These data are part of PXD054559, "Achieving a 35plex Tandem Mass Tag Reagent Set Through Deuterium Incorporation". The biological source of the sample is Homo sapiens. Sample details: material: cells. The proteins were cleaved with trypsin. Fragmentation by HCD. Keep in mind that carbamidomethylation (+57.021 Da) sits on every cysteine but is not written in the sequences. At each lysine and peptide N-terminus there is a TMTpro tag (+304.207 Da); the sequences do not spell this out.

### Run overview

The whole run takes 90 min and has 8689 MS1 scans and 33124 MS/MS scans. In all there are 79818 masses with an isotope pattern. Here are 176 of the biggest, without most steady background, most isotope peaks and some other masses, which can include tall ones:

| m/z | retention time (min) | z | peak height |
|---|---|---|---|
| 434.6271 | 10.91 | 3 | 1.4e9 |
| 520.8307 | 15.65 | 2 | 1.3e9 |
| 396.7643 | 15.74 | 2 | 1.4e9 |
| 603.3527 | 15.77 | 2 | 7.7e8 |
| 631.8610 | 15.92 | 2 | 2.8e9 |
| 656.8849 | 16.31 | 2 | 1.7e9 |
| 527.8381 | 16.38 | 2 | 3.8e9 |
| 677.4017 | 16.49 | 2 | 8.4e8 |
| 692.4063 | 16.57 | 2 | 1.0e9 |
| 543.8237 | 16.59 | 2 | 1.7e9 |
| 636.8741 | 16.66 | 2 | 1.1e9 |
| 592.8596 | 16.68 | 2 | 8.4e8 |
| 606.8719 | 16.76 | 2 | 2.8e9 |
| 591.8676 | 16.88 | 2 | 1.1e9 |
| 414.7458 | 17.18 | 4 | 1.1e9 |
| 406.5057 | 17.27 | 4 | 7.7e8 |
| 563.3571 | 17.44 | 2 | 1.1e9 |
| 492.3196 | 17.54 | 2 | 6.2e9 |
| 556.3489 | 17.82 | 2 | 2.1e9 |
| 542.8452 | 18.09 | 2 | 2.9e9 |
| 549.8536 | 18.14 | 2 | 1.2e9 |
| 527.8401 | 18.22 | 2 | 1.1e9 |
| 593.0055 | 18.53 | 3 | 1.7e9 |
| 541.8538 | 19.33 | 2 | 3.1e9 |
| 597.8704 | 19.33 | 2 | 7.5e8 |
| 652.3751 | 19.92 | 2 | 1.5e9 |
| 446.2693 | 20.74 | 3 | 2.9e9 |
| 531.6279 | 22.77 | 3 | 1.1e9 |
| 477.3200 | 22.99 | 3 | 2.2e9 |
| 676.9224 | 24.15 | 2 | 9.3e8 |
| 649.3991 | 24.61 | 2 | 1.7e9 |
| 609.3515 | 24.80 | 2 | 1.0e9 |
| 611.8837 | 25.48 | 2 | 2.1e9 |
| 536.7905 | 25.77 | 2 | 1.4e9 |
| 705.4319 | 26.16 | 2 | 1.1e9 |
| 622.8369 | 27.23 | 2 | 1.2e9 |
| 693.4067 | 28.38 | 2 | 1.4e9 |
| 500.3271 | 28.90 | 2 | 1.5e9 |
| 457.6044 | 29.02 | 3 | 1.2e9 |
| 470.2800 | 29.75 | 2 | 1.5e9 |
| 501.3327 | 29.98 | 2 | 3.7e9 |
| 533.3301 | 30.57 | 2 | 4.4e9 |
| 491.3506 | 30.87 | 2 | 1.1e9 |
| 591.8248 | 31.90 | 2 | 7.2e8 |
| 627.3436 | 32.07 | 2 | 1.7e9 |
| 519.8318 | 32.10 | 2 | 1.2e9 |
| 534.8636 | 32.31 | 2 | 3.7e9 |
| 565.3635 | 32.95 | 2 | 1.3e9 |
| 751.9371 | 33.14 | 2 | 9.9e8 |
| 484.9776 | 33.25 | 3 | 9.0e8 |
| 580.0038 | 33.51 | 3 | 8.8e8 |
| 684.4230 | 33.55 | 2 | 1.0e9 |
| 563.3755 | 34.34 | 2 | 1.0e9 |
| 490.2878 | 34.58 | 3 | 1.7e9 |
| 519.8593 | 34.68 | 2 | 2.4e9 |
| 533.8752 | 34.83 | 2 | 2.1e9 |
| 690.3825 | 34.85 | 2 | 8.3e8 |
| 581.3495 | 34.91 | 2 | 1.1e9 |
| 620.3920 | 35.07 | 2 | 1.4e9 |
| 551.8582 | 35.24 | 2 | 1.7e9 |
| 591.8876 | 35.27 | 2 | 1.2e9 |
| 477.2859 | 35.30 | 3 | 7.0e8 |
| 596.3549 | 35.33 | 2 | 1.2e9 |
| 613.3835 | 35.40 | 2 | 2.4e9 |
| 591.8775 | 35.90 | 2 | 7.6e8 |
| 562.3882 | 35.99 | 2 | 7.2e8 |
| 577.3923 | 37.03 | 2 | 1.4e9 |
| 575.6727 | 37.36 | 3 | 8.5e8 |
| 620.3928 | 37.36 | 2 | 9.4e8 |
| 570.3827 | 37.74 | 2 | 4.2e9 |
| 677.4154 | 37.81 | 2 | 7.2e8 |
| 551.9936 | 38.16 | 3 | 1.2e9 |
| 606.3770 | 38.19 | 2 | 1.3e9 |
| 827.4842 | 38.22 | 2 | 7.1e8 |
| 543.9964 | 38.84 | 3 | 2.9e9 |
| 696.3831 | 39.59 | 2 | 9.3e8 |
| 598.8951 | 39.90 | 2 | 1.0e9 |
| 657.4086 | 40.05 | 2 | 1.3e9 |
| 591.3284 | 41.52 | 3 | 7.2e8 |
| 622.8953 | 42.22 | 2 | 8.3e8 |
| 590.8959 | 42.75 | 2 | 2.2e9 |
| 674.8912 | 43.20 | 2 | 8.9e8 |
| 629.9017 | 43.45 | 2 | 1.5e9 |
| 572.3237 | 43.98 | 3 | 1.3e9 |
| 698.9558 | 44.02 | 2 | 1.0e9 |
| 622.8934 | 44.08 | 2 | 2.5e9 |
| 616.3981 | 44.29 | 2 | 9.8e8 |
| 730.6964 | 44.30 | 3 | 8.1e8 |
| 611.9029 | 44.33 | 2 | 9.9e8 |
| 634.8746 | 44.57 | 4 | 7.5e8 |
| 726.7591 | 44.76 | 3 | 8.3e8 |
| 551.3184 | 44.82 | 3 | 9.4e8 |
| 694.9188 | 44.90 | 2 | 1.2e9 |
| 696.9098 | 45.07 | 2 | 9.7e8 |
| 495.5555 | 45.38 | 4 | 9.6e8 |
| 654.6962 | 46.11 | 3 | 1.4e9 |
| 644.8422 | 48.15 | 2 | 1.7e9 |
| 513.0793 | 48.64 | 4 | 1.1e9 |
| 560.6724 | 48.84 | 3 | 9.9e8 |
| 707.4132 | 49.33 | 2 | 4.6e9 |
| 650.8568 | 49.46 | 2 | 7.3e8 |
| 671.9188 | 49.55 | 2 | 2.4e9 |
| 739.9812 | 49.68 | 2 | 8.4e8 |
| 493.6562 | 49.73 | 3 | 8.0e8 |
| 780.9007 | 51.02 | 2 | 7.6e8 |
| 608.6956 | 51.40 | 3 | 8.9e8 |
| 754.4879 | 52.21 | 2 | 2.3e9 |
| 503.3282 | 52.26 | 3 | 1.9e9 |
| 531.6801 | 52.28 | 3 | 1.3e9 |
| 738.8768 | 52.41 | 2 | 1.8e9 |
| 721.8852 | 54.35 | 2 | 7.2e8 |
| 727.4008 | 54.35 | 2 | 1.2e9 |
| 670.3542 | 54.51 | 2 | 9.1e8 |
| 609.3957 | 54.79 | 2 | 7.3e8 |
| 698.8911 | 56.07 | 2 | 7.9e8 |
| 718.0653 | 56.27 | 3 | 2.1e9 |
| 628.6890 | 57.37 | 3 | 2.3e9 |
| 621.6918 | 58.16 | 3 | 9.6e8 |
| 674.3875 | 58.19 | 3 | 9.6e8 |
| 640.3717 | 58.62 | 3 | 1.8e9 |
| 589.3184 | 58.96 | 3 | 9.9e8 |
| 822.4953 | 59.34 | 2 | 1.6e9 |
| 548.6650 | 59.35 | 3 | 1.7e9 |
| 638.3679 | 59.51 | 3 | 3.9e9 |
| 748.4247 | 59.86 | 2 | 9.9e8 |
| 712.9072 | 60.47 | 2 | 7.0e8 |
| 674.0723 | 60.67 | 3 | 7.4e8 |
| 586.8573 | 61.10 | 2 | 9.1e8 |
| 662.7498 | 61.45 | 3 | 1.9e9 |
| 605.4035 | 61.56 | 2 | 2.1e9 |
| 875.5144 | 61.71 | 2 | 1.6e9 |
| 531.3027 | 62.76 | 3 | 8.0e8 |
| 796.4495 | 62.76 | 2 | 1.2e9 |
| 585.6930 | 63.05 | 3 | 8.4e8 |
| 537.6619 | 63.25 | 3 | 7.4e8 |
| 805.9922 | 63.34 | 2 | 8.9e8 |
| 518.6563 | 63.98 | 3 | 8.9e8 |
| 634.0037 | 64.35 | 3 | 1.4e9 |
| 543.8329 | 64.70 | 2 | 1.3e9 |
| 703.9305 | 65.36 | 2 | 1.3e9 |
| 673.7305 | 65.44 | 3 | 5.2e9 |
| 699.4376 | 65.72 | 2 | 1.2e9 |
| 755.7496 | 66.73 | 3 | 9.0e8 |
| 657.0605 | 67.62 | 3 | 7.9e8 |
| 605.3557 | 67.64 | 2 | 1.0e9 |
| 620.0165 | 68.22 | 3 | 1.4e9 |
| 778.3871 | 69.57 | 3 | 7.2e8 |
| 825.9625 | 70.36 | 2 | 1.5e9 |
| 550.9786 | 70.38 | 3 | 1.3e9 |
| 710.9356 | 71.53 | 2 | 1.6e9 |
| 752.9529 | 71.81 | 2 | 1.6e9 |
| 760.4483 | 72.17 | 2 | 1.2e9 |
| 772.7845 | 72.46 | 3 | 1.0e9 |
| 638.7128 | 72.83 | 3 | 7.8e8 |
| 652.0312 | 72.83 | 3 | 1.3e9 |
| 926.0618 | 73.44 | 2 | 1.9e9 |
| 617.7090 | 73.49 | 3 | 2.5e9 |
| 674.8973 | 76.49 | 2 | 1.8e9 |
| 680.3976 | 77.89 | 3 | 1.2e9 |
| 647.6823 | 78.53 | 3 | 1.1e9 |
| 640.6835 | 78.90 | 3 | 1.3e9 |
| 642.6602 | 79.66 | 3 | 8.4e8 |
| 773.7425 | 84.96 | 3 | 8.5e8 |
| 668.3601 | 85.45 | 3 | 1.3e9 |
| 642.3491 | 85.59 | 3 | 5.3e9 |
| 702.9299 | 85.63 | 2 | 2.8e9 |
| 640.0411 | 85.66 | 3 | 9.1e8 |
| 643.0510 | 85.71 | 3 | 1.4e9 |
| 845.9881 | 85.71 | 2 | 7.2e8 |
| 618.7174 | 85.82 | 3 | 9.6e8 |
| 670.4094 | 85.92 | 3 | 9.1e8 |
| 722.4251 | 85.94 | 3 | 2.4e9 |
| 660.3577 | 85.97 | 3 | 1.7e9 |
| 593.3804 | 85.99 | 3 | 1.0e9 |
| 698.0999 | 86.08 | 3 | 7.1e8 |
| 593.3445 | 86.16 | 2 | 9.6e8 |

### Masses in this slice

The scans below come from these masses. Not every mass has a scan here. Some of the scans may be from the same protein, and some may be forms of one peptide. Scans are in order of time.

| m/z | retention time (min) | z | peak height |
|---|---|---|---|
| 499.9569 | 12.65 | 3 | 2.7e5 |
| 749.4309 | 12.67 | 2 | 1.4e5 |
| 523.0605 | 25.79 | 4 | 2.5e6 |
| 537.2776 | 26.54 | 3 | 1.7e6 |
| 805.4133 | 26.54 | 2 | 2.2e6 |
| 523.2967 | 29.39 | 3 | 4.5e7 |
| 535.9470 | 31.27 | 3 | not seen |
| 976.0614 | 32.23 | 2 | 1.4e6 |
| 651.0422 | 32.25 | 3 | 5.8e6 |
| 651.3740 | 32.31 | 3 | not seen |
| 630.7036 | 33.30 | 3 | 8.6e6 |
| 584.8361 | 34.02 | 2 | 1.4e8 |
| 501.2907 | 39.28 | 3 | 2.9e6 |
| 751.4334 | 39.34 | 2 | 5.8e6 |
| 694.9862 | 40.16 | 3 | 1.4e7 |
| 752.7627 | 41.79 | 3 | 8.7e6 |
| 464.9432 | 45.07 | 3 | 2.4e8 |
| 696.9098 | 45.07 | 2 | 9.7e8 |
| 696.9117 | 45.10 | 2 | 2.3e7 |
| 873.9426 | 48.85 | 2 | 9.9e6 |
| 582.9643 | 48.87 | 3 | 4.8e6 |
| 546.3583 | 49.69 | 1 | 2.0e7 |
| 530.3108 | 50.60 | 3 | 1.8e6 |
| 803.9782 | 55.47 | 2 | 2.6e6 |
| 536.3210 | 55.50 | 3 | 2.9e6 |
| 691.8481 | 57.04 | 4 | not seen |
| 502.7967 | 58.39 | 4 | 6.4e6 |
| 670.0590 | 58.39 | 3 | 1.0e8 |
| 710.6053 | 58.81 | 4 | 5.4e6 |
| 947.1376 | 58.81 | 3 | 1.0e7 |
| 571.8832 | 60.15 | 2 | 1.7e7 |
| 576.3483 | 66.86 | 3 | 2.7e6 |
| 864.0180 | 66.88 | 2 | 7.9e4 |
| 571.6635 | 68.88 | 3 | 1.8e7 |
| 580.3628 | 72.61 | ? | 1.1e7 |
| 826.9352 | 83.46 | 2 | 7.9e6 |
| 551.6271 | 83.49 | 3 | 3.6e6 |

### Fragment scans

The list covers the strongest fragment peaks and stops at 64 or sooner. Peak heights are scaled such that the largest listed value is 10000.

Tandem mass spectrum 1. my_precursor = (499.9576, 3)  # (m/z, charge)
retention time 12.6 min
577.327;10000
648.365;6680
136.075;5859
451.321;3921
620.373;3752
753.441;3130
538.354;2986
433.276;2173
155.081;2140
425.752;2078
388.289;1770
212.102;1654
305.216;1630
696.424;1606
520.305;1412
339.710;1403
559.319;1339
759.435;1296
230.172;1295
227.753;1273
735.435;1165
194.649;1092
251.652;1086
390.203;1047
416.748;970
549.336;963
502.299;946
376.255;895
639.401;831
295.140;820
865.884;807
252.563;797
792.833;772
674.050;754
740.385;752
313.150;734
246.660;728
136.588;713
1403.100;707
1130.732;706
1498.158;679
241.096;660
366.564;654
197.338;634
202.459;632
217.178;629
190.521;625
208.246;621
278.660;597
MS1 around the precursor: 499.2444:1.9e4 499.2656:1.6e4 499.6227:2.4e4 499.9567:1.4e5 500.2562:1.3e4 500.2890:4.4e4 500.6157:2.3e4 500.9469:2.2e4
Assigned peaks:
451.321	y1
538.354	y2
639.401	y3
696.424	y4
753.441	y5
425.752	y6^2
376.255	b1
433.276	b2
520.305	b3
577.327	b4
648.365	b5
339.710	y4-18^2
735.435	y5-18
416.748	y6-18^2
502.299	b3-18
559.319	b4-18
549.336	a4
620.373	a5
155.081	int(PG)
212.102	int(PGG)
313.150	int(SGAP)
305.216	whole tag
Peptide: AGSGAPGGTSK
Confidence: almost certain, 99%
From: Isoform IB of Tyrosine-protein kinase ABL1 (ABL1, P00519-2) (or a close relative)

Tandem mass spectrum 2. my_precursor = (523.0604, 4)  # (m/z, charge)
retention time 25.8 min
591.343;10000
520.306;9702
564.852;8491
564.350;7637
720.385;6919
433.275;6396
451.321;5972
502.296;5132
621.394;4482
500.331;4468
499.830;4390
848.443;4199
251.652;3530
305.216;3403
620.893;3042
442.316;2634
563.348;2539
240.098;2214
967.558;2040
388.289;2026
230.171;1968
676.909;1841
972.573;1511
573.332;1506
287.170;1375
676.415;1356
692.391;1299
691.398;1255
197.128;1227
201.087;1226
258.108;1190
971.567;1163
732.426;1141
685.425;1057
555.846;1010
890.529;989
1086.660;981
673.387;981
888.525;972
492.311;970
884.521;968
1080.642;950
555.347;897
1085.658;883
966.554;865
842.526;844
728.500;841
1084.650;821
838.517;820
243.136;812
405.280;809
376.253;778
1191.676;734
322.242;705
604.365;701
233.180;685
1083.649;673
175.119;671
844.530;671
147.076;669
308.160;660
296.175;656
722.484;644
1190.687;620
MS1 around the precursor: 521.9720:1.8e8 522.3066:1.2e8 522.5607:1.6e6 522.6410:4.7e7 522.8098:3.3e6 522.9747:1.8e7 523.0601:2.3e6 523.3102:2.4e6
Assigned peaks:
451.321	y1
442.316	y2^2
499.830	y3^2
564.350	y4^2
620.893	y5^2
433.275	b1
520.306	b2
591.343	b3
720.385	b4
848.443	b5
555.347	y4-18^2
676.415	y6-17^2
502.296	b2-18
573.332	b3-18
405.280	a1
492.311	a2
563.348	a3
692.391	a4
201.087	int(AE)
240.098	int(EQ-18)
243.136	int(LE)
258.108	int(EQ)
305.216	whole tag
500.331	y3^2+i
555.846	y4-18^2+i
564.852	y4^2+i
621.394	y5^2+i
Peptide: QSAEQLEDKK with an M+1 precursor
Confidence: almost certain, 99%
From: Phosphoacetylglucosamine mutase (PGM3, O95394)

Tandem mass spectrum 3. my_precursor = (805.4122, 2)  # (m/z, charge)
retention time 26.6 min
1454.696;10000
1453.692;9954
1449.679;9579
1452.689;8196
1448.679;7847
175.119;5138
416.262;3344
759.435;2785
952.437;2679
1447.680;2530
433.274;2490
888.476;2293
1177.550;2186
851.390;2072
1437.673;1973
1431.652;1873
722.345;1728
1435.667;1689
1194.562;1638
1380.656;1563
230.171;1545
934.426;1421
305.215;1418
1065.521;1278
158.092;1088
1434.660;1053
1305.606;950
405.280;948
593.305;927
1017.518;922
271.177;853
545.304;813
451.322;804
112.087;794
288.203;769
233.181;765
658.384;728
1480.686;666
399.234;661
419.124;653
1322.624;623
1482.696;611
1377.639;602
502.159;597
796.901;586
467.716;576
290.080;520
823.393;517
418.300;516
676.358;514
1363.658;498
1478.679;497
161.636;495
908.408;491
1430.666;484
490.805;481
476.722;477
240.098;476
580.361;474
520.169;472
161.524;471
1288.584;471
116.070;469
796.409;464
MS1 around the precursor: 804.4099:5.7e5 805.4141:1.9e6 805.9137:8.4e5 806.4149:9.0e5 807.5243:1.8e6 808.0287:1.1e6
Assigned peaks:
175.119	y1
288.203	y2
416.262	y3
545.304	y4
658.384	y5
759.435	y6
888.476	y7
1017.518	y8
1177.550	y9
433.274	b1
593.305	b2
722.345	b3
851.390	b4
952.437	b5
1065.521	b6
1194.562	b7
1322.624	b8
158.092	y1-17
271.177	y2-17
399.234	y3-17
934.426	b5-18
1305.606	b8-17
405.280	a1
823.393	a4
796.409	precursor-18^2
796.901	precursor-17^2
419.124	int(CEE)
520.169	int(CEET)
112.087	imm(R-17)
305.215	whole tag
Peptide: QCEETIEQLR
Confidence: almost certain, 99%
From: Zinc finger CCHC domain-containing protein 8 (ZCCHC8, Q6NZY4)

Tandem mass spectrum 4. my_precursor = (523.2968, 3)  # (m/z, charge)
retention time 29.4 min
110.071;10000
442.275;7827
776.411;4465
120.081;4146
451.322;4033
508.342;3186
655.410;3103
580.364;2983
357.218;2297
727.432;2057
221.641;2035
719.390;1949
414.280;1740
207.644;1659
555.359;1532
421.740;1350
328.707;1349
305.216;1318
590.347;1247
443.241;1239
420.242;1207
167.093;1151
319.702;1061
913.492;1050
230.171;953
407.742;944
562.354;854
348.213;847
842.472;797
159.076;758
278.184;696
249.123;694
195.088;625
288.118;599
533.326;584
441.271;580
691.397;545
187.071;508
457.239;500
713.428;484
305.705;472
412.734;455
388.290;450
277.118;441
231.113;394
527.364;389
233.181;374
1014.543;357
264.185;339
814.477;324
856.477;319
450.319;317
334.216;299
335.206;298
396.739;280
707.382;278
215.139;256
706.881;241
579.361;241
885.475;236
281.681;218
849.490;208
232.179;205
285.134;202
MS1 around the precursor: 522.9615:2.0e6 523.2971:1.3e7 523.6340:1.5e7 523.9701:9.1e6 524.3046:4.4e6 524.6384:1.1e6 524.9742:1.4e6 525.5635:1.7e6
Assigned peaks:
451.322	y1
508.342	y2
655.410	y3
396.739	y4^2
849.490	y5
420.242	b1
533.326	b2
590.347	b3
719.390	b4
776.411	b5
457.239	b6^2
562.354	a3
691.397	a4
159.076	int(GE-28)
167.093	int(GH-28)
187.071	int(GE)
195.088	int(GH)
285.134	int(HF)
110.071	imm(H)
120.081	imm(F)
305.216	whole tag
Peptide: DLGEGHFGK
Confidence: almost certain, 99%
From: Tyrosine-protein kinase JAK1 (JAK1, P23458) (or a close relative)

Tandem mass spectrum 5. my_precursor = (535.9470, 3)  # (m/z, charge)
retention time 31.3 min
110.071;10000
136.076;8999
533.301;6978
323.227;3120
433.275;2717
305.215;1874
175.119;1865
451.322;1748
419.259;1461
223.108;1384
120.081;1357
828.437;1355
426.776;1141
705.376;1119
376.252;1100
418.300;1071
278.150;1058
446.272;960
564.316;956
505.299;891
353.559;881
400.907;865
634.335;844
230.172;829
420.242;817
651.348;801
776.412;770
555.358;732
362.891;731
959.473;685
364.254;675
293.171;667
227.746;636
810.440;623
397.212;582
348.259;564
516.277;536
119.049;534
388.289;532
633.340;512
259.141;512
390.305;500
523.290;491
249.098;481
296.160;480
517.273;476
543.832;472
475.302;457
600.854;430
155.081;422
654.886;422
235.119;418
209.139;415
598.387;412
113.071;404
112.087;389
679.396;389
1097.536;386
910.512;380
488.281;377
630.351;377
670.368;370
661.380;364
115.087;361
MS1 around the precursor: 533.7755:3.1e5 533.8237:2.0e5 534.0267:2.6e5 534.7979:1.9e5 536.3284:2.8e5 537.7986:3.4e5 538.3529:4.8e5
Assigned peaks: -
Peptide: no reliable match

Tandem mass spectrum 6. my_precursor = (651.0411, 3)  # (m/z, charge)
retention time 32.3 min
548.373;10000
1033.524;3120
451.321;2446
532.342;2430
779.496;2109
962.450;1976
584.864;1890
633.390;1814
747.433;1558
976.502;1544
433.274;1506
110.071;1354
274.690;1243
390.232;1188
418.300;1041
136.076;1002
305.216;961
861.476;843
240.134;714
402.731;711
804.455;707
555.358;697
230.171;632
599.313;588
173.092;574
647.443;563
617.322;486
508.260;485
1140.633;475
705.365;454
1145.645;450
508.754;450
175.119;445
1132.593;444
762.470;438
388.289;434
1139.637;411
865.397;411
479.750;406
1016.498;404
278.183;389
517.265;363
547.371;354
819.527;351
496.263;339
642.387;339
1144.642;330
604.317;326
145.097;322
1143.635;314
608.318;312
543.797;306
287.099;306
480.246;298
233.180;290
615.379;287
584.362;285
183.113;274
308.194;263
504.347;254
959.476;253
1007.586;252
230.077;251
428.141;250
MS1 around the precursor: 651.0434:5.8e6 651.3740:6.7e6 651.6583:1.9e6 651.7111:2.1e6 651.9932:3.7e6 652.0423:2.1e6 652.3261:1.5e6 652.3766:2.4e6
Assigned peaks:
451.321	y1
548.373	y2
274.690	y2^2
647.443	y3
819.527	y5
433.274	b1
532.342	b2
633.390	b3
747.433	b4
804.455	b5
861.476	b6
976.502	b7
1033.524	b8
1132.593	b9
615.379	b3-18
959.476	b7-17
1016.498	b8-17
504.347	a2
145.097	int(TA-28)
173.092	int(TA)
230.077	int(GGD)
287.099	int(GGDG)
305.216	whole tag
Peptide: QVTNGGDGVTAVPK
Confidence: almost certain, 99%
From: NBAS subunit of NRZ tethering complex (NBAS, A2RRP1)
Likely co-fragmented peptide: LHYGTDPCTGQPFR/3 at m/z 651.66, with y1 175.119, b2 555.358, y5 604.317, y6 705.365, y7 865.397, y8 962.450

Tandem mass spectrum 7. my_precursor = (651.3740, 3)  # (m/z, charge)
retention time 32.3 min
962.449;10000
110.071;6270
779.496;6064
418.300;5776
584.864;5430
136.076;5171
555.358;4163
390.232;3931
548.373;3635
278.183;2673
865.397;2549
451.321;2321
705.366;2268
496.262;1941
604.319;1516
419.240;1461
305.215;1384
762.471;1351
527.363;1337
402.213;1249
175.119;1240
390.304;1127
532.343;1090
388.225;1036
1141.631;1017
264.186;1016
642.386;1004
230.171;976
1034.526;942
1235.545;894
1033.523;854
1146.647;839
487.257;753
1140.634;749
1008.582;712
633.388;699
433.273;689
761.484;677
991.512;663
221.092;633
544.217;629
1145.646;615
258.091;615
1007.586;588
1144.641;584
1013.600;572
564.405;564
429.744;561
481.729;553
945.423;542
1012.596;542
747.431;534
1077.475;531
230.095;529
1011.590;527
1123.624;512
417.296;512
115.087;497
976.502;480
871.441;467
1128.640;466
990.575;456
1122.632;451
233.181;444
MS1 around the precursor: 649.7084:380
Assigned peaks:
451.321	y1
548.373	y2
433.273	b1
532.343	b2
633.388	b3
747.431	b4
976.502	b7
1033.523	b8
305.215	whole tag
1034.526	b8+i
Peptide: QVTNGGDGVTAVPK with an M+1 precursor
Confidence: more likely than not, 80%
From: NBAS subunit of NRZ tethering complex (NBAS, A2RRP1), if the peptide is right

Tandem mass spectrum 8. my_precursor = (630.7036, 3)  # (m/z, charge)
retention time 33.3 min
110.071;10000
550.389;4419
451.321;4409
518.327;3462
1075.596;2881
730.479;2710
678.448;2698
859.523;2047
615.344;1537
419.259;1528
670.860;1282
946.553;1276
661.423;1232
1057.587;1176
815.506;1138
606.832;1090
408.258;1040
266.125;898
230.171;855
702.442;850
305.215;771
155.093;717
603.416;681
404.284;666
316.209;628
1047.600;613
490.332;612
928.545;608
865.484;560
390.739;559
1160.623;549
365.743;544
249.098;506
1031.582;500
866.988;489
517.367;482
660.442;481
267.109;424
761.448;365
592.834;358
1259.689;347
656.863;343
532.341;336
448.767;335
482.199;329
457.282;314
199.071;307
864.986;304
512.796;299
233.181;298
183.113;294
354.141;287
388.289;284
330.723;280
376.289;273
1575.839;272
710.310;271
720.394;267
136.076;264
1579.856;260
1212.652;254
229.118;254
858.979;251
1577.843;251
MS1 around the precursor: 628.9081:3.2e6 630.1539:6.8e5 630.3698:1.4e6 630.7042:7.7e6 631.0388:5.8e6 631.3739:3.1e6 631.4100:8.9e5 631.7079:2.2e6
Assigned peaks:
451.321	y1
550.389	y2
678.448	y3
815.506	y4
408.258	y4^2
1031.582	y6
1160.623	y7
1259.689	y8
419.259	b1
518.327	b2
730.479	b4
859.523	b5
946.553	b6
1075.596	b7
1212.652	b8
606.832	b8^2
670.860	b9^2
720.394	b10^2
660.442	y3-18
661.423	y3-17
928.545	b6-18
1057.587	b7-18
490.332	a2
603.416	a3
1047.600	a7
229.118	int(VE)
249.098	int(EH-18)
266.125	int(HQ)
267.109	int(EH)
354.141	int(SEH)
482.199	int(SEHQ)
110.071	imm(H)
305.215	whole tag
Peptide: NVLVESEHQVK
Confidence: almost certain, 99%
From: Tyrosine-protein kinase JAK1 (JAK1, P23458)

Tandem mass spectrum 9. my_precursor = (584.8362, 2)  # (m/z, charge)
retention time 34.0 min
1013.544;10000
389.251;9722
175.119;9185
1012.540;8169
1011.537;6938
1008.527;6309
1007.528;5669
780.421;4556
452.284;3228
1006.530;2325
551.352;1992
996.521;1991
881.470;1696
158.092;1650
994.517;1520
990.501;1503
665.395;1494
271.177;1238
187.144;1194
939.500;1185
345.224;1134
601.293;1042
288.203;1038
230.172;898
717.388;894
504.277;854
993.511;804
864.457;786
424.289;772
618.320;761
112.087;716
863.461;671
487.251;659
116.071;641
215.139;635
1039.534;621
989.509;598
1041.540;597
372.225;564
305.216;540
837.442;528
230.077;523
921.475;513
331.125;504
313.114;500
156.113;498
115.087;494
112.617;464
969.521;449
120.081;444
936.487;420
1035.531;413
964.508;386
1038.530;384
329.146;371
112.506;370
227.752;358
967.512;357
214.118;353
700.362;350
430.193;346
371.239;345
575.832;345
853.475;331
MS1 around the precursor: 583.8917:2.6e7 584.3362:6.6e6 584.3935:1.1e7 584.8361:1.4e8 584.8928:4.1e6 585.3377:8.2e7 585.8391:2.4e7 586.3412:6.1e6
Assigned peaks:
175.119	y1
288.203	y2
389.251	y3
504.277	y4
618.320	y5
717.388	y6
452.284	b1
551.352	b2
665.395	b3
780.421	b4
881.470	b5
158.092	y1-17
271.177	y2-17
371.239	y3-18
372.225	y3-17
487.251	y4-17
601.293	y5-17
700.362	y6-17
863.461	b5-18
424.289	a1
853.475	a5
575.832	precursor-18^2
187.144	int(TL-28)
214.118	int(VN)
215.139	int(TL)
230.077	int(ND)
313.114	int(NDT-18)
329.146	int(VND)
331.125	int(NDT)
430.193	int(VNDT)
112.087	imm(R-17)
120.081	imm(F)
305.216	whole tag
Peptide: FVNDTLR
Confidence: almost certain, 99%
From: Spliceosome-associated protein CWC15 homolog (CWC15, Q9P013)

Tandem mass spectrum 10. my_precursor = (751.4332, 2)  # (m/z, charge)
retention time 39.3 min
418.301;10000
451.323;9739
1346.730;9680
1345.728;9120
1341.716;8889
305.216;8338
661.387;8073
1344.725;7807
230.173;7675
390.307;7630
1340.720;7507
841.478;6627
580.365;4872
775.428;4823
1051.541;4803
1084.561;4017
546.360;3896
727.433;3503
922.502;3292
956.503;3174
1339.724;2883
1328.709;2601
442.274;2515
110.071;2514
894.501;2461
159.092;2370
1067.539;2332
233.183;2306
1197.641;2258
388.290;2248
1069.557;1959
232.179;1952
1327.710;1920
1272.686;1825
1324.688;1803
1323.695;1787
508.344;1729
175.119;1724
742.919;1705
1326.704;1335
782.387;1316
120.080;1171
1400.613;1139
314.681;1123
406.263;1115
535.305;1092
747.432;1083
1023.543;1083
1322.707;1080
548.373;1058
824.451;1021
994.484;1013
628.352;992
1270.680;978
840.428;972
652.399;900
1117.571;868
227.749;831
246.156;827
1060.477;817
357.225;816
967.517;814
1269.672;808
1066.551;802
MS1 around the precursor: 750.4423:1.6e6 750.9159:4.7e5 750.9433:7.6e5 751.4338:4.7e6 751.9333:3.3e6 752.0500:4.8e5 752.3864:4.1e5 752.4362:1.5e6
Assigned peaks:
451.323	y1
580.365	y2
727.433	y3
841.478	y4
956.503	y5
1084.561	y6
418.301	b1
546.360	b2
661.387	b3
775.428	b4
922.502	b5
1051.541	b6
824.451	y4-17
1066.551	y6-18
1067.539	y6-17
390.307	a1
747.432	a4
894.501	a5
1023.543	a6
742.919	precursor-17^2
120.080	imm(F)
305.216	whole tag
Peptide: IQDNFEK
Confidence: almost certain, 99%
From: Glycogen debranching enzyme (AGL, P35573)

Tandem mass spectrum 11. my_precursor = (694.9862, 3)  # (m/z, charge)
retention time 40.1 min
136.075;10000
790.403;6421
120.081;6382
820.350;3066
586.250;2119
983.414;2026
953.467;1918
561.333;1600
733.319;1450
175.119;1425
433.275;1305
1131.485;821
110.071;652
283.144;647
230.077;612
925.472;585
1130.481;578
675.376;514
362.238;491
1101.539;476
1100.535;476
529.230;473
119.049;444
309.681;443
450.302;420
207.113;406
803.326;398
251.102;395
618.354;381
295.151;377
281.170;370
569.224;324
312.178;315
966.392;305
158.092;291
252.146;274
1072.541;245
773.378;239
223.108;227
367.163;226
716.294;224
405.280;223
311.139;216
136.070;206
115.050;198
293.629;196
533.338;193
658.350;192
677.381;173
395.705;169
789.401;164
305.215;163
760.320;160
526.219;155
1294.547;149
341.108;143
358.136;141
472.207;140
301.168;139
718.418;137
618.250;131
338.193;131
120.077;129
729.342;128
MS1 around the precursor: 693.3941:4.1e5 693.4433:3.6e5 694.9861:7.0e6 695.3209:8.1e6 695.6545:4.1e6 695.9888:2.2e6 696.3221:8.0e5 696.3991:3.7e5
Assigned peaks:
175.119	y1
312.178	y2
472.207	y3
529.230	y4
586.250	y5
293.629	y5^2
733.319	y6
367.163	y6^2
820.350	y7
983.414	y8
1130.481	y9
362.238	b1
433.275	b2
561.333	b3
618.354	b4
675.376	b5
790.403	b6
953.467	b7
1100.535	b8
158.092	y1-17
295.151	y2-17
569.224	y5-17
716.294	y6-17
803.326	y7-17
966.392	y8-17
658.350	b5-17
773.378	b6-17
405.280	a2
533.338	a3
925.472	a7
1072.541	a8
115.050	int(GG)
223.108	int(YS-28)
230.077	int(GGD)
251.102	int(YS)
283.144	int(YF-28)
311.139	int(YF)
358.136	int(QGGD)
110.071	imm(H)
120.081	imm(F)
136.075	imm(Y)
305.215	whole tag
1101.539	b8+i
Peptide: GAQGGDYFYSFGGCHR
Confidence: almost certain, 99%
From: Sulfiredoxin-1 (SRXN1, Q9BYN0)

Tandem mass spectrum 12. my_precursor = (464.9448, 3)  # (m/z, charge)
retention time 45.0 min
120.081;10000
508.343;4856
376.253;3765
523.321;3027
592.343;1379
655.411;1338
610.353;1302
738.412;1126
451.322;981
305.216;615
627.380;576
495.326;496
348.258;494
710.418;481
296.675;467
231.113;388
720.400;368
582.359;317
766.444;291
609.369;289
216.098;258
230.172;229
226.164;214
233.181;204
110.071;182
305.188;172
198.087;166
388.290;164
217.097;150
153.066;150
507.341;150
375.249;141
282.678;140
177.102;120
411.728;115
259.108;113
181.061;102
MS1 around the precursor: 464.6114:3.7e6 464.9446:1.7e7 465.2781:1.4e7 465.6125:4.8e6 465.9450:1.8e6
Assigned peaks:
451.322	y1
226.164	y1^2
508.343	y2
655.411	y3
376.253	b1
523.321	b2
610.353	b3
738.412	b4
766.444	y4-17
592.343	b3-18
720.400	b4-18
348.258	a1
495.326	a2
582.359	a3
710.418	a4
198.087	int(SQ-18)
216.098	int(SQ)
120.081	imm(F)
305.216	whole tag
Peptide: AFSQFGK
Confidence: almost certain, 98%
From: Heterogeneous nuclear ribonucleoprotein Q (SYNCRIP, O60506)

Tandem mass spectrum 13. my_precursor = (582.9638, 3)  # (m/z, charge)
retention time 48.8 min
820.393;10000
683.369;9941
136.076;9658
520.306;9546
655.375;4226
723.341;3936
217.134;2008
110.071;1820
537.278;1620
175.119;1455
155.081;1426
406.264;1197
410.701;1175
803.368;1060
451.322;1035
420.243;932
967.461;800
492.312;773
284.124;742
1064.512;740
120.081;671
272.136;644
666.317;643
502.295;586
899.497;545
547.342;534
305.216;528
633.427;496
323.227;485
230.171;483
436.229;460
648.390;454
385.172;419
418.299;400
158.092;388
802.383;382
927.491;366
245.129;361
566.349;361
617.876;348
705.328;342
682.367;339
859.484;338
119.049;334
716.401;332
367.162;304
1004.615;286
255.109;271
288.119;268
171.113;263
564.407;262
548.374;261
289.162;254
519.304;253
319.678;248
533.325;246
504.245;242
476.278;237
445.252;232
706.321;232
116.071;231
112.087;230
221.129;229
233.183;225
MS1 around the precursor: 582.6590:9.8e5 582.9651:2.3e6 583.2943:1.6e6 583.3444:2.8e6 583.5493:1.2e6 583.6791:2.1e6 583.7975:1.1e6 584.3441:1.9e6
Assigned peaks:
175.119	y1
289.162	y2
436.229	y3
537.278	y4
666.317	y5
723.341	y6
820.393	y7
410.701	y7^2
967.461	y8
1064.512	y9
406.264	b1
520.306	b2
683.369	b3
927.491	b5
158.092	y1-17
272.136	y2-17
705.328	y6-18
706.321	y6-17
802.383	y7-18
803.368	y7-17
502.295	b2-18
492.312	a2
655.375	a3
899.497	a5
155.081	int(PG)
217.134	int(PF-28)
245.129	int(PF)
284.124	int(PGE)
288.119	int(GET)
385.172	int(PGET)
112.087	imm(R-17)
120.081	imm(F)
136.076	imm(Y)
305.216	whole tag
Peptide: TNYPFPGETFNR
Confidence: almost certain, 99%
From: Glycogen debranching enzyme (AGL, P35573)

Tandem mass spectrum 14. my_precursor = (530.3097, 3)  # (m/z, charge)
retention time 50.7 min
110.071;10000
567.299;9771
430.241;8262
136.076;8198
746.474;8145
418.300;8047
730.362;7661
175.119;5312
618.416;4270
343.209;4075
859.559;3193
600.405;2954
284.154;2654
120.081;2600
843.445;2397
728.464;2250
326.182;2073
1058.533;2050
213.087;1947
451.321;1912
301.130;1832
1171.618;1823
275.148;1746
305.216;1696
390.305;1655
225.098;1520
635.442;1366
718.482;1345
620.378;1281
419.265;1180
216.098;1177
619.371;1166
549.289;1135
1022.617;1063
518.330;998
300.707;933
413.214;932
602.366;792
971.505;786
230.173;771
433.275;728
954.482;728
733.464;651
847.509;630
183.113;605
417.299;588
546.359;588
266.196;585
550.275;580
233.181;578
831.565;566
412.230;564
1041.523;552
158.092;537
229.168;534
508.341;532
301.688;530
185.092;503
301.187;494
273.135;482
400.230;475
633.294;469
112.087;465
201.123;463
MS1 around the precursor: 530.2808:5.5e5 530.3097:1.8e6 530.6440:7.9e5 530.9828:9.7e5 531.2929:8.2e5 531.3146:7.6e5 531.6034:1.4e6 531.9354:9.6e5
Assigned peaks:
175.119	y1
343.209	y3
430.241	y4
567.299	y5
284.154	y5^2
730.362	y6
843.445	y7
971.505	y8
1058.533	y9
1171.618	y10
418.300	b1
618.416	b3
746.474	b4
859.559	b5
1022.617	b6
158.092	y1-17
326.182	y3-17
412.230	y4-18
413.214	y4-17
549.289	y5-18
550.275	y5-17
275.148	y5-18^2
954.482	y8-17
1041.523	y9-17
600.405	b3-18
728.464	b4-18
390.305	a1
718.482	a4
831.565	a5
183.113	int(LS-18)
185.092	int(SP)
201.123	int(LS)
216.098	int(SQ)
225.098	int(HS)
273.135	int(YH-28)
301.130	int(YH)
110.071	imm(H)
112.087	imm(R-17)
136.076	imm(Y)
305.216	whole tag
Peptide: LLSQLYHSPAR
Confidence: almost certain, 99%
From: ELAV-like protein 1 (ELAVL1, Q15717)

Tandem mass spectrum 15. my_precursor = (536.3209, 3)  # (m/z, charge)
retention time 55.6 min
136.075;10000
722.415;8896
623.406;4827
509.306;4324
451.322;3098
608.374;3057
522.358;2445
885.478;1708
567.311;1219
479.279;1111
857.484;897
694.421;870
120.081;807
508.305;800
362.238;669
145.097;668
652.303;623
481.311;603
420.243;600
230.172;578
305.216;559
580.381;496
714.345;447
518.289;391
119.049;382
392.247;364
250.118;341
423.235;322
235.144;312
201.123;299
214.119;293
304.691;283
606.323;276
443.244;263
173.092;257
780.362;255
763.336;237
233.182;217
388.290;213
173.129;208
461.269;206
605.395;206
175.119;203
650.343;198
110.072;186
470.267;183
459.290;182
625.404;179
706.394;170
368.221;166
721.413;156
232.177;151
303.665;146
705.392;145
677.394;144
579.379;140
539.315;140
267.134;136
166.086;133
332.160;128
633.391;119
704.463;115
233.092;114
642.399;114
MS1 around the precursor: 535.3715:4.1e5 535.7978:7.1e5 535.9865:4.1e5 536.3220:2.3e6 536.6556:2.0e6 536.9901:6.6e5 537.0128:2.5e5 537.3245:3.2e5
Assigned peaks:
451.322	y1
522.358	y2
623.406	y3
362.238	b1
509.306	b2
608.374	b3
722.415	b4
885.478	b5
605.395	y3-18
704.463	y4-18
705.392	b4-17
481.311	a2
580.381	a3
694.421	a4
857.484	a5
145.097	int(TA-28)
173.092	int(TA)
173.129	int(VT-28)
201.123	int(VT)
214.119	int(VN)
120.081	imm(F)
136.075	imm(Y)
305.216	whole tag
Peptide: GFVNYVTAK
Confidence: almost certain, 99%
From: ELAV-like protein 1 (ELAVL1, Q15717)

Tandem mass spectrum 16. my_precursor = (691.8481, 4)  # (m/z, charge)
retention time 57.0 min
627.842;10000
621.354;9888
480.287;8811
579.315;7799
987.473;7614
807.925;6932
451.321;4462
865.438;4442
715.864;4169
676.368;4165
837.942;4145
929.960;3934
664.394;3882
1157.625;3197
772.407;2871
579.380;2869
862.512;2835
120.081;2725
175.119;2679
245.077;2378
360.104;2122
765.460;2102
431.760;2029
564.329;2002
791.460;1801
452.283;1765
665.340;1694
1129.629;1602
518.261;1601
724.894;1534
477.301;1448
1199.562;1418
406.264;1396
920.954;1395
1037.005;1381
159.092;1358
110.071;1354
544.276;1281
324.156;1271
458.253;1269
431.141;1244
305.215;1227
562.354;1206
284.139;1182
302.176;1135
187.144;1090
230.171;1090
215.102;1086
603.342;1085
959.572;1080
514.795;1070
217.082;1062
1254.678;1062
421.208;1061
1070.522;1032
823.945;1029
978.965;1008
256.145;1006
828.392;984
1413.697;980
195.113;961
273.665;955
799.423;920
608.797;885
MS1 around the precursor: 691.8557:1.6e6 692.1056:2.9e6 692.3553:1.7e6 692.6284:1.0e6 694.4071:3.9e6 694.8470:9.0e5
Assigned peaks:
175.119	y1
544.276	y8^2
608.797	y9^2
665.340	y10^2
715.864	y11^2
772.407	y12^2
807.925	y13^2
865.438	y14^2
929.960	y15^2
987.473	y16^2
1037.005	y17^2
406.264	b1
477.301	b2
564.329	b3
621.354	b4
791.460	b6
828.392	y6-17
1070.522	y8-17
1199.562	y9-17
1413.697	y11-17
920.954	y15-18^2
978.965	y16-17^2
603.342	b4-18
215.102	int(VD)
217.082	int(DE-28)
245.077	int(DE)
360.104	int(DED)
431.141	int(DEDA)
305.215	whole tag
Peptide: TASGAVDEDALTLEELEEQQRR
Confidence: highly likely, 90%
From: Zinc finger CCHC domain-containing protein 8 (ZCCHC8, Q6NZY4)

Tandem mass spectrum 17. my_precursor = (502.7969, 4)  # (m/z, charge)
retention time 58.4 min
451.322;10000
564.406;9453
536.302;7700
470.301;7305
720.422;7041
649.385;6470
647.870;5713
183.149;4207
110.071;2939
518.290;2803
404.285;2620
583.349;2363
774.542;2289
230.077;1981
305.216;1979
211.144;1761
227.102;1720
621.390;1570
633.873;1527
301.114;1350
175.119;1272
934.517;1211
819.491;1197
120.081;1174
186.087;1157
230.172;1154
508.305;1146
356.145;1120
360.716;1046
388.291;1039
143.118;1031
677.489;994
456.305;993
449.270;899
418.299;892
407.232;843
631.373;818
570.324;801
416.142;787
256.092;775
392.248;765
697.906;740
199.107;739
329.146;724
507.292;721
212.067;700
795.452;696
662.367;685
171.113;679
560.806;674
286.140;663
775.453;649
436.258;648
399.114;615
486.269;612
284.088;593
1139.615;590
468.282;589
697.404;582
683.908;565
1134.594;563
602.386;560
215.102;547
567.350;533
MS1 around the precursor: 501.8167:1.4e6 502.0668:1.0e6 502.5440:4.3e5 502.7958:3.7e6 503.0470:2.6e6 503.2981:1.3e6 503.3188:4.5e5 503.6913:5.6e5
Assigned peaks:
451.322	y1
564.406	y2
677.489	y3
774.542	y4
392.248	b1
449.270	b2
536.302	b3
649.385	b4
720.422	b5
819.491	b6
934.517	b7
518.290	b3-18
631.373	b4-18
508.305	a3
621.390	a4
143.118	int(AV-28)
171.113	int(AV)
183.149	int(PI-28)
186.087	int(NA)
211.144	int(PI)
215.102	int(VD)
230.077	int(DN)
286.140	int(AVD)
301.114	int(DNA)
329.146	int(VDN)
416.142	int(DNAD)
305.216	whole tag
Peptide: SGSLAVDNADPILK
Confidence: almost certain, 99%
From: Glycogen debranching enzyme (AGL, P35573)

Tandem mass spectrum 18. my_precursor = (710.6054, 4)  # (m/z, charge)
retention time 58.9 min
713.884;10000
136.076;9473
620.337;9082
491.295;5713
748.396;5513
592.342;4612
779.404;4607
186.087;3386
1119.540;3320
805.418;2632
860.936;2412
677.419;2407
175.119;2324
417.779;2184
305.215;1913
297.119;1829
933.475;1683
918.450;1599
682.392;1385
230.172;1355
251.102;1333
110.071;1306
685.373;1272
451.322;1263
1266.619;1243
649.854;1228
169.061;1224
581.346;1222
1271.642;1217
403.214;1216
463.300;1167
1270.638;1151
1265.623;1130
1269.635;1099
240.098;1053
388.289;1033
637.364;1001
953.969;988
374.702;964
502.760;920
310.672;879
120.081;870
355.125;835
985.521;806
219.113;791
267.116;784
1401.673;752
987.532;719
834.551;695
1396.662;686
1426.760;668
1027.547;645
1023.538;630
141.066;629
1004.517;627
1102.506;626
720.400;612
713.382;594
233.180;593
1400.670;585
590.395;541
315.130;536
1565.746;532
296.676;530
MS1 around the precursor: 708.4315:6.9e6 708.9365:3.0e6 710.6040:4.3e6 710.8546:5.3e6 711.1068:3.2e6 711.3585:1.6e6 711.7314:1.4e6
Assigned peaks:
175.119	y1
834.551	y4
417.779	y4^2
592.342	y7^2
649.854	y8^2
685.373	y9^2
1426.760	y10
713.884	y10^2
779.404	y11^2
860.936	y12^2
918.450	y13^2
953.969	y14^2
491.295	b1
620.337	b2
748.396	b3
805.418	b4
933.475	b5
1004.517	b6
1119.540	b7
590.395	y2-17
1102.506	b7-17
463.300	a1
720.400	a3
186.087	int(QG)
297.119	int(EQG-18)
315.130	int(EQG)
120.081	imm(F)
136.076	imm(Y)
305.215	whole tag
Peptide: WEQGQADYMGADSFDNIKR
Confidence: almost certain, 99%
From: Glycogenin-1 (GYG1, P46976)

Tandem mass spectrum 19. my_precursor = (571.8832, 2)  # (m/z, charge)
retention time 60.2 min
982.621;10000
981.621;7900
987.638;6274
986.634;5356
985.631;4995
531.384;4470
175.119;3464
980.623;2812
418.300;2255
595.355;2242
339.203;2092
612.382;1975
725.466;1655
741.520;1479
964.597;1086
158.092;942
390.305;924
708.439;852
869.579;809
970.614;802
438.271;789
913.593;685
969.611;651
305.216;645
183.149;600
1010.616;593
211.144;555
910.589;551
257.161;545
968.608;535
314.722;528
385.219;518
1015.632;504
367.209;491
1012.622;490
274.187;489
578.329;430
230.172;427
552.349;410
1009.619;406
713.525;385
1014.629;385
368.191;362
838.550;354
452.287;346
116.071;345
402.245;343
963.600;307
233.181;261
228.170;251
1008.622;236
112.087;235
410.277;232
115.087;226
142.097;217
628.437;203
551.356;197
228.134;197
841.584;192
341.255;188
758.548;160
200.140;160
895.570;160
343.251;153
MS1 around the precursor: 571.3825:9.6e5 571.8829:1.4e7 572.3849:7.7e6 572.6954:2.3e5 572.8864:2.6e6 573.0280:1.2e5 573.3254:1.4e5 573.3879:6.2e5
Assigned peaks:
175.119	y1
274.187	y2
402.245	y3
612.382	y5
725.466	y6
418.300	b1
531.384	b2
628.437	b3
741.520	b4
869.579	b5
158.092	y1-17
257.161	y2-17
385.219	y3-17
595.355	y5-17
708.439	y6-17
390.305	a1
713.525	a4
841.584	a5
339.203	int(PLQ)
438.271	int(PLQV)
452.287	int(LPLQ)
112.087	imm(R-17)
305.216	whole tag
Peptide: ILPLQVR
Confidence: about even, 60%
Alternative assignments: LLPLQVR, less likely, 35%
From: NBAS subunit of NRZ tethering complex (NBAS, A2RRP1) (or a close relative)

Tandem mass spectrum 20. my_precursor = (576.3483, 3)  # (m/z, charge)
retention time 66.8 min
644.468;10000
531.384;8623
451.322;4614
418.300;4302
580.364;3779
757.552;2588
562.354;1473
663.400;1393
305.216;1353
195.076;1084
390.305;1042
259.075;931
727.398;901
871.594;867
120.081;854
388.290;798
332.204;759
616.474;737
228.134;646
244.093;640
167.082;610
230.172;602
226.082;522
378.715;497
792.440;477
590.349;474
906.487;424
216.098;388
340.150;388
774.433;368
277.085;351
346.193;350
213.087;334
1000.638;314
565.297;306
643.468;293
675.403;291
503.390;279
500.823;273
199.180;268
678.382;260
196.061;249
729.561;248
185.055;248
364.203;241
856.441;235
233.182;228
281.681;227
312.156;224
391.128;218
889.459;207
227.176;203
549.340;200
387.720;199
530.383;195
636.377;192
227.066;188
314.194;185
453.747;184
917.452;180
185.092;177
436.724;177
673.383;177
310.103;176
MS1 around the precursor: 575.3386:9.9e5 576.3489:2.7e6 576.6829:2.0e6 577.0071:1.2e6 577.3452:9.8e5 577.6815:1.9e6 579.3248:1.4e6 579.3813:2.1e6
Assigned peaks:
451.322	y1
580.364	y2
727.398	y3
364.203	y3^2
856.441	y4
418.300	b1
531.384	b2
644.468	b3
757.552	b4
871.594	b5
1000.638	b6
562.354	y2-18
281.681	y2-18^2
663.400	y3-64
332.204	y3-64^2
792.440	y4-64
906.487	y5-64
390.305	a1
503.390	a2
616.474	a3
729.561	a4
199.180	int(LL-28)
216.098	int(NE-28)
226.082	int(NE-18)
227.176	int(LL)
228.134	int(LN)
244.093	int(NE)
259.075	int(EM[Oxidation]-18)
277.085	int(EM[Oxidation])
391.128	int(NEM[Oxidation])
305.216	whole tag
Peptide: ILLLNEM[Oxidation]EK
Confidence: almost certain, 99%
From: Glycogen debranching enzyme (AGL, P35573)

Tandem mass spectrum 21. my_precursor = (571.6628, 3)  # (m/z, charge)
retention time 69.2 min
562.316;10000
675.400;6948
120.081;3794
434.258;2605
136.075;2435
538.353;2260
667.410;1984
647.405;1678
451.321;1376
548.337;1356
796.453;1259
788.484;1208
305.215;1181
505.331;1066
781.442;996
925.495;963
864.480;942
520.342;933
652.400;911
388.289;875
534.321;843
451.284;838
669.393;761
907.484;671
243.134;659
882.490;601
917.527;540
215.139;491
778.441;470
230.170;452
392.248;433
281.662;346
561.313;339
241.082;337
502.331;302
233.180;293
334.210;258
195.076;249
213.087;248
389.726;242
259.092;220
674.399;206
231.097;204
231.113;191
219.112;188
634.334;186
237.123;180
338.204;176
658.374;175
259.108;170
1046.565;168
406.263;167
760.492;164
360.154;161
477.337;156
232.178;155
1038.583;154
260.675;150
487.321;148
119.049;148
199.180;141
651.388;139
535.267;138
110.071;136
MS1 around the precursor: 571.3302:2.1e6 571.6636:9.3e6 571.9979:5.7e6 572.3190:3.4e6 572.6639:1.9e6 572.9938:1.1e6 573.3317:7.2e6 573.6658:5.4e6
Assigned peaks:
451.321	y1
520.342	y2
260.675	y2^2
667.410	y3
334.210	y3^2
796.453	y4
925.495	y5
1038.583	y6
434.258	b1
562.316	b2
675.400	b3
788.484	b4
917.527	b5
1046.565	b6
502.331	y2-18
778.441	y4-18
389.726	y4-18^2
907.484	y5-18
658.374	b3-17
406.263	a1
534.321	a2
647.405	a3
760.492	a4
215.139	int(LE-28)
231.097	int(EE-28)
241.082	int(EE-18)
243.134	int(LE)
259.092	int(EE)
120.081	imm(F)
305.215	whole tag
Peptide: EQILEEFS[Dehydrated]K
Confidence: highly likely, 90%
From: Heterogeneous nuclear ribonucleoprotein Q (SYNCRIP, O60506)

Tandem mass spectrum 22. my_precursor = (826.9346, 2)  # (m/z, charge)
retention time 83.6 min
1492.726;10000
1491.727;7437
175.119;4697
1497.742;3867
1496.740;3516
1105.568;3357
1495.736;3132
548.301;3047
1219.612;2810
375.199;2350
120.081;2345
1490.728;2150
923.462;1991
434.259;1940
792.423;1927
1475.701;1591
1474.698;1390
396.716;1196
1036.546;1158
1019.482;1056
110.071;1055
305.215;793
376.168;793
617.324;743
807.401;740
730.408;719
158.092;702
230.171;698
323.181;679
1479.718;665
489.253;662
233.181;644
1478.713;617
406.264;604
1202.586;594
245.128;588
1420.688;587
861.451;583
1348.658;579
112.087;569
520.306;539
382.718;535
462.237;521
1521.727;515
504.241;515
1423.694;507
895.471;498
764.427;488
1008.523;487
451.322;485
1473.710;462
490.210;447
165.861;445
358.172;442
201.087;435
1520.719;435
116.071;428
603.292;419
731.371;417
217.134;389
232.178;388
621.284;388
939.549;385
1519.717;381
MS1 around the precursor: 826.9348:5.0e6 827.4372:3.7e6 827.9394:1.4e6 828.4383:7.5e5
Assigned peaks:
175.119	y1
375.199	y3
504.241	y4
617.324	y5
730.408	y6
861.451	y7
1008.523	y8
1105.568	y9
1219.612	y10
434.259	b1
548.301	b2
792.423	b4
923.462	b5
1036.546	b6
158.092	y1-17
358.172	y3-17
1202.586	y10-17
406.264	a1
520.306	a2
764.427	a4
895.471	a5
376.168	int(PFM)
489.253	int(PFML)
490.210	int(NPFM)
112.087	imm(R-17)
120.081	imm(F)
305.215	whole tag
Peptide: ENPFMLLEAER
Confidence: almost certain, 99%
From: Taperin (TPRN, Q4KMQ1)

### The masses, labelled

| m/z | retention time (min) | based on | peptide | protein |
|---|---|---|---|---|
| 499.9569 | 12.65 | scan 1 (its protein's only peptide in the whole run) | AGSGAPGGTSK | ABL1 (or a close relative) (rests on one peptide) |
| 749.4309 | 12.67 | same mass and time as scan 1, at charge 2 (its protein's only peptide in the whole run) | AGSGAPGGTSK | ABL1 (or a close relative) (rests on one peptide) |
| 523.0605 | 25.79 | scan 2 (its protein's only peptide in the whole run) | QSAEQLEDKK with an M+1 precursor | PGM3 (rests on one peptide) |
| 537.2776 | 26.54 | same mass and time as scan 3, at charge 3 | QCEETIEQLR | ZCCHC8 |
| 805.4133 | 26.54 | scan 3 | QCEETIEQLR | ZCCHC8 |
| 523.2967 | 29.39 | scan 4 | DLGEGHFGK | JAK1 (or a close relative) |
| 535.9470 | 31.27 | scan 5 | unlabelled | - |
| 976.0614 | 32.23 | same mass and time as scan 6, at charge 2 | QVTNGGDGVTAVPK | NBAS |
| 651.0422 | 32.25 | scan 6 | QVTNGGDGVTAVPK | NBAS |
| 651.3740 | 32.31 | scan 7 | QVTNGGDGVTAVPK with an M+1 precursor (uncertain) | NBAS, if the peptide is right |
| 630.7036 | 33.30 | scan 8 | NVLVESEHQVK | JAK1 |
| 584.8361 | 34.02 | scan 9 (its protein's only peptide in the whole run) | FVNDTLR | CWC15 (rests on one peptide) |
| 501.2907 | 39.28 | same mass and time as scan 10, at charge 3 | IQDNFEK | AGL |
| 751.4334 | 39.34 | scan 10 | IQDNFEK | AGL |
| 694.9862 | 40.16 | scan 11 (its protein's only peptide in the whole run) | GAQGGDYFYSFGGCHR | SRXN1 (rests on one peptide) |
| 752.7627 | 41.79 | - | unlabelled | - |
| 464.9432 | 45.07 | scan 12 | AFSQFGK | SYNCRIP |
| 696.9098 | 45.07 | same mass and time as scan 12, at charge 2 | AFSQFGK | SYNCRIP |
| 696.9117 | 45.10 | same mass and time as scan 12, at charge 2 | AFSQFGK | SYNCRIP |
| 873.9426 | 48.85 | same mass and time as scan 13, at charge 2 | TNYPFPGETFNR | AGL |
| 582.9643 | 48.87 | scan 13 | TNYPFPGETFNR | AGL |
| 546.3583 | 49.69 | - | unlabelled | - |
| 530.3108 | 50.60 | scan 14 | LLSQLYHSPAR | ELAVL1 |
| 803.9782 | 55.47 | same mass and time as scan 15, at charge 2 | GFVNYVTAK | ELAVL1 |
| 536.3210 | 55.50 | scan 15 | GFVNYVTAK | ELAVL1 |
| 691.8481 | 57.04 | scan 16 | TASGAVDEDALTLEELEEQQRR | ZCCHC8 |
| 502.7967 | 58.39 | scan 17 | SGSLAVDNADPILK | AGL |
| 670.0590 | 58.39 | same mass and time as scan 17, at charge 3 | SGSLAVDNADPILK | AGL |
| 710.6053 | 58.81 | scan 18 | WEQGQADYMGADSFDNIKR | GYG1 |
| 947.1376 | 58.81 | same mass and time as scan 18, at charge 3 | WEQGQADYMGADSFDNIKR | GYG1 |
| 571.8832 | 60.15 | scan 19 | ILPLQVR (I or L uncertain) | NBAS (or a close relative) |
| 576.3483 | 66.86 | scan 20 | ILLLNEM[Oxidation]EK | AGL |
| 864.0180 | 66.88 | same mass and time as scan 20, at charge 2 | ILLLNEM[Oxidation]EK | AGL |
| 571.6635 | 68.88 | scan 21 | EQILEEFS[Dehydrated]K | SYNCRIP |
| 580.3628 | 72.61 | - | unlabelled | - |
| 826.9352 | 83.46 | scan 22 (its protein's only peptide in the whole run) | ENPFMLLEAER | TPRN (rests on one peptide) |
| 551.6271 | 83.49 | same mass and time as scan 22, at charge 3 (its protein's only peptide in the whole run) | ENPFMLLEAER | TPRN (rests on one peptide) |

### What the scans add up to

- Scans 3 and 16: 2 peptides of Zinc finger CCHC domain-containing protein 8 (ZCCHC8, Q6NZY4). These scans cover residues 55-64 and 505-526 of its 707 residues.
- Scans 4 and 8: 2 peptides of Tyrosine-protein kinase JAK1 (JAK1, P23458). These scans cover residues 880-888 and 1008-1018 of its 1154 residues. 1 of the peptides could also come from a close relative.
- Scans 6 and 19: 2 peptides of NBAS subunit of NRZ tethering complex (NBAS, A2RRP1). These scans cover residues 285-298 and 1230-1236 of its 2371 residues. 1 of the peptides could also come from a close relative. Scan 7 may belong here too.
- Scans 10, 13, 17 and 20: 4 peptides of Glycogen debranching enzyme (AGL, P35573). These scans cover residues 9-17, 48-59, 876-889 and 1331-1337 of its 1532 residues.
- Scans 12 and 21: 2 peptides of Heterogeneous nuclear ribonucleoprotein Q (SYNCRIP, O60506). These scans cover residues 257-265 and 357-363 of its 623 residues.
- Scans 14 and 15: 2 peptides of ELAV-like protein 1 (ELAVL1, Q15717). These scans cover residues 64-72 and 195-205 of its 326 residues.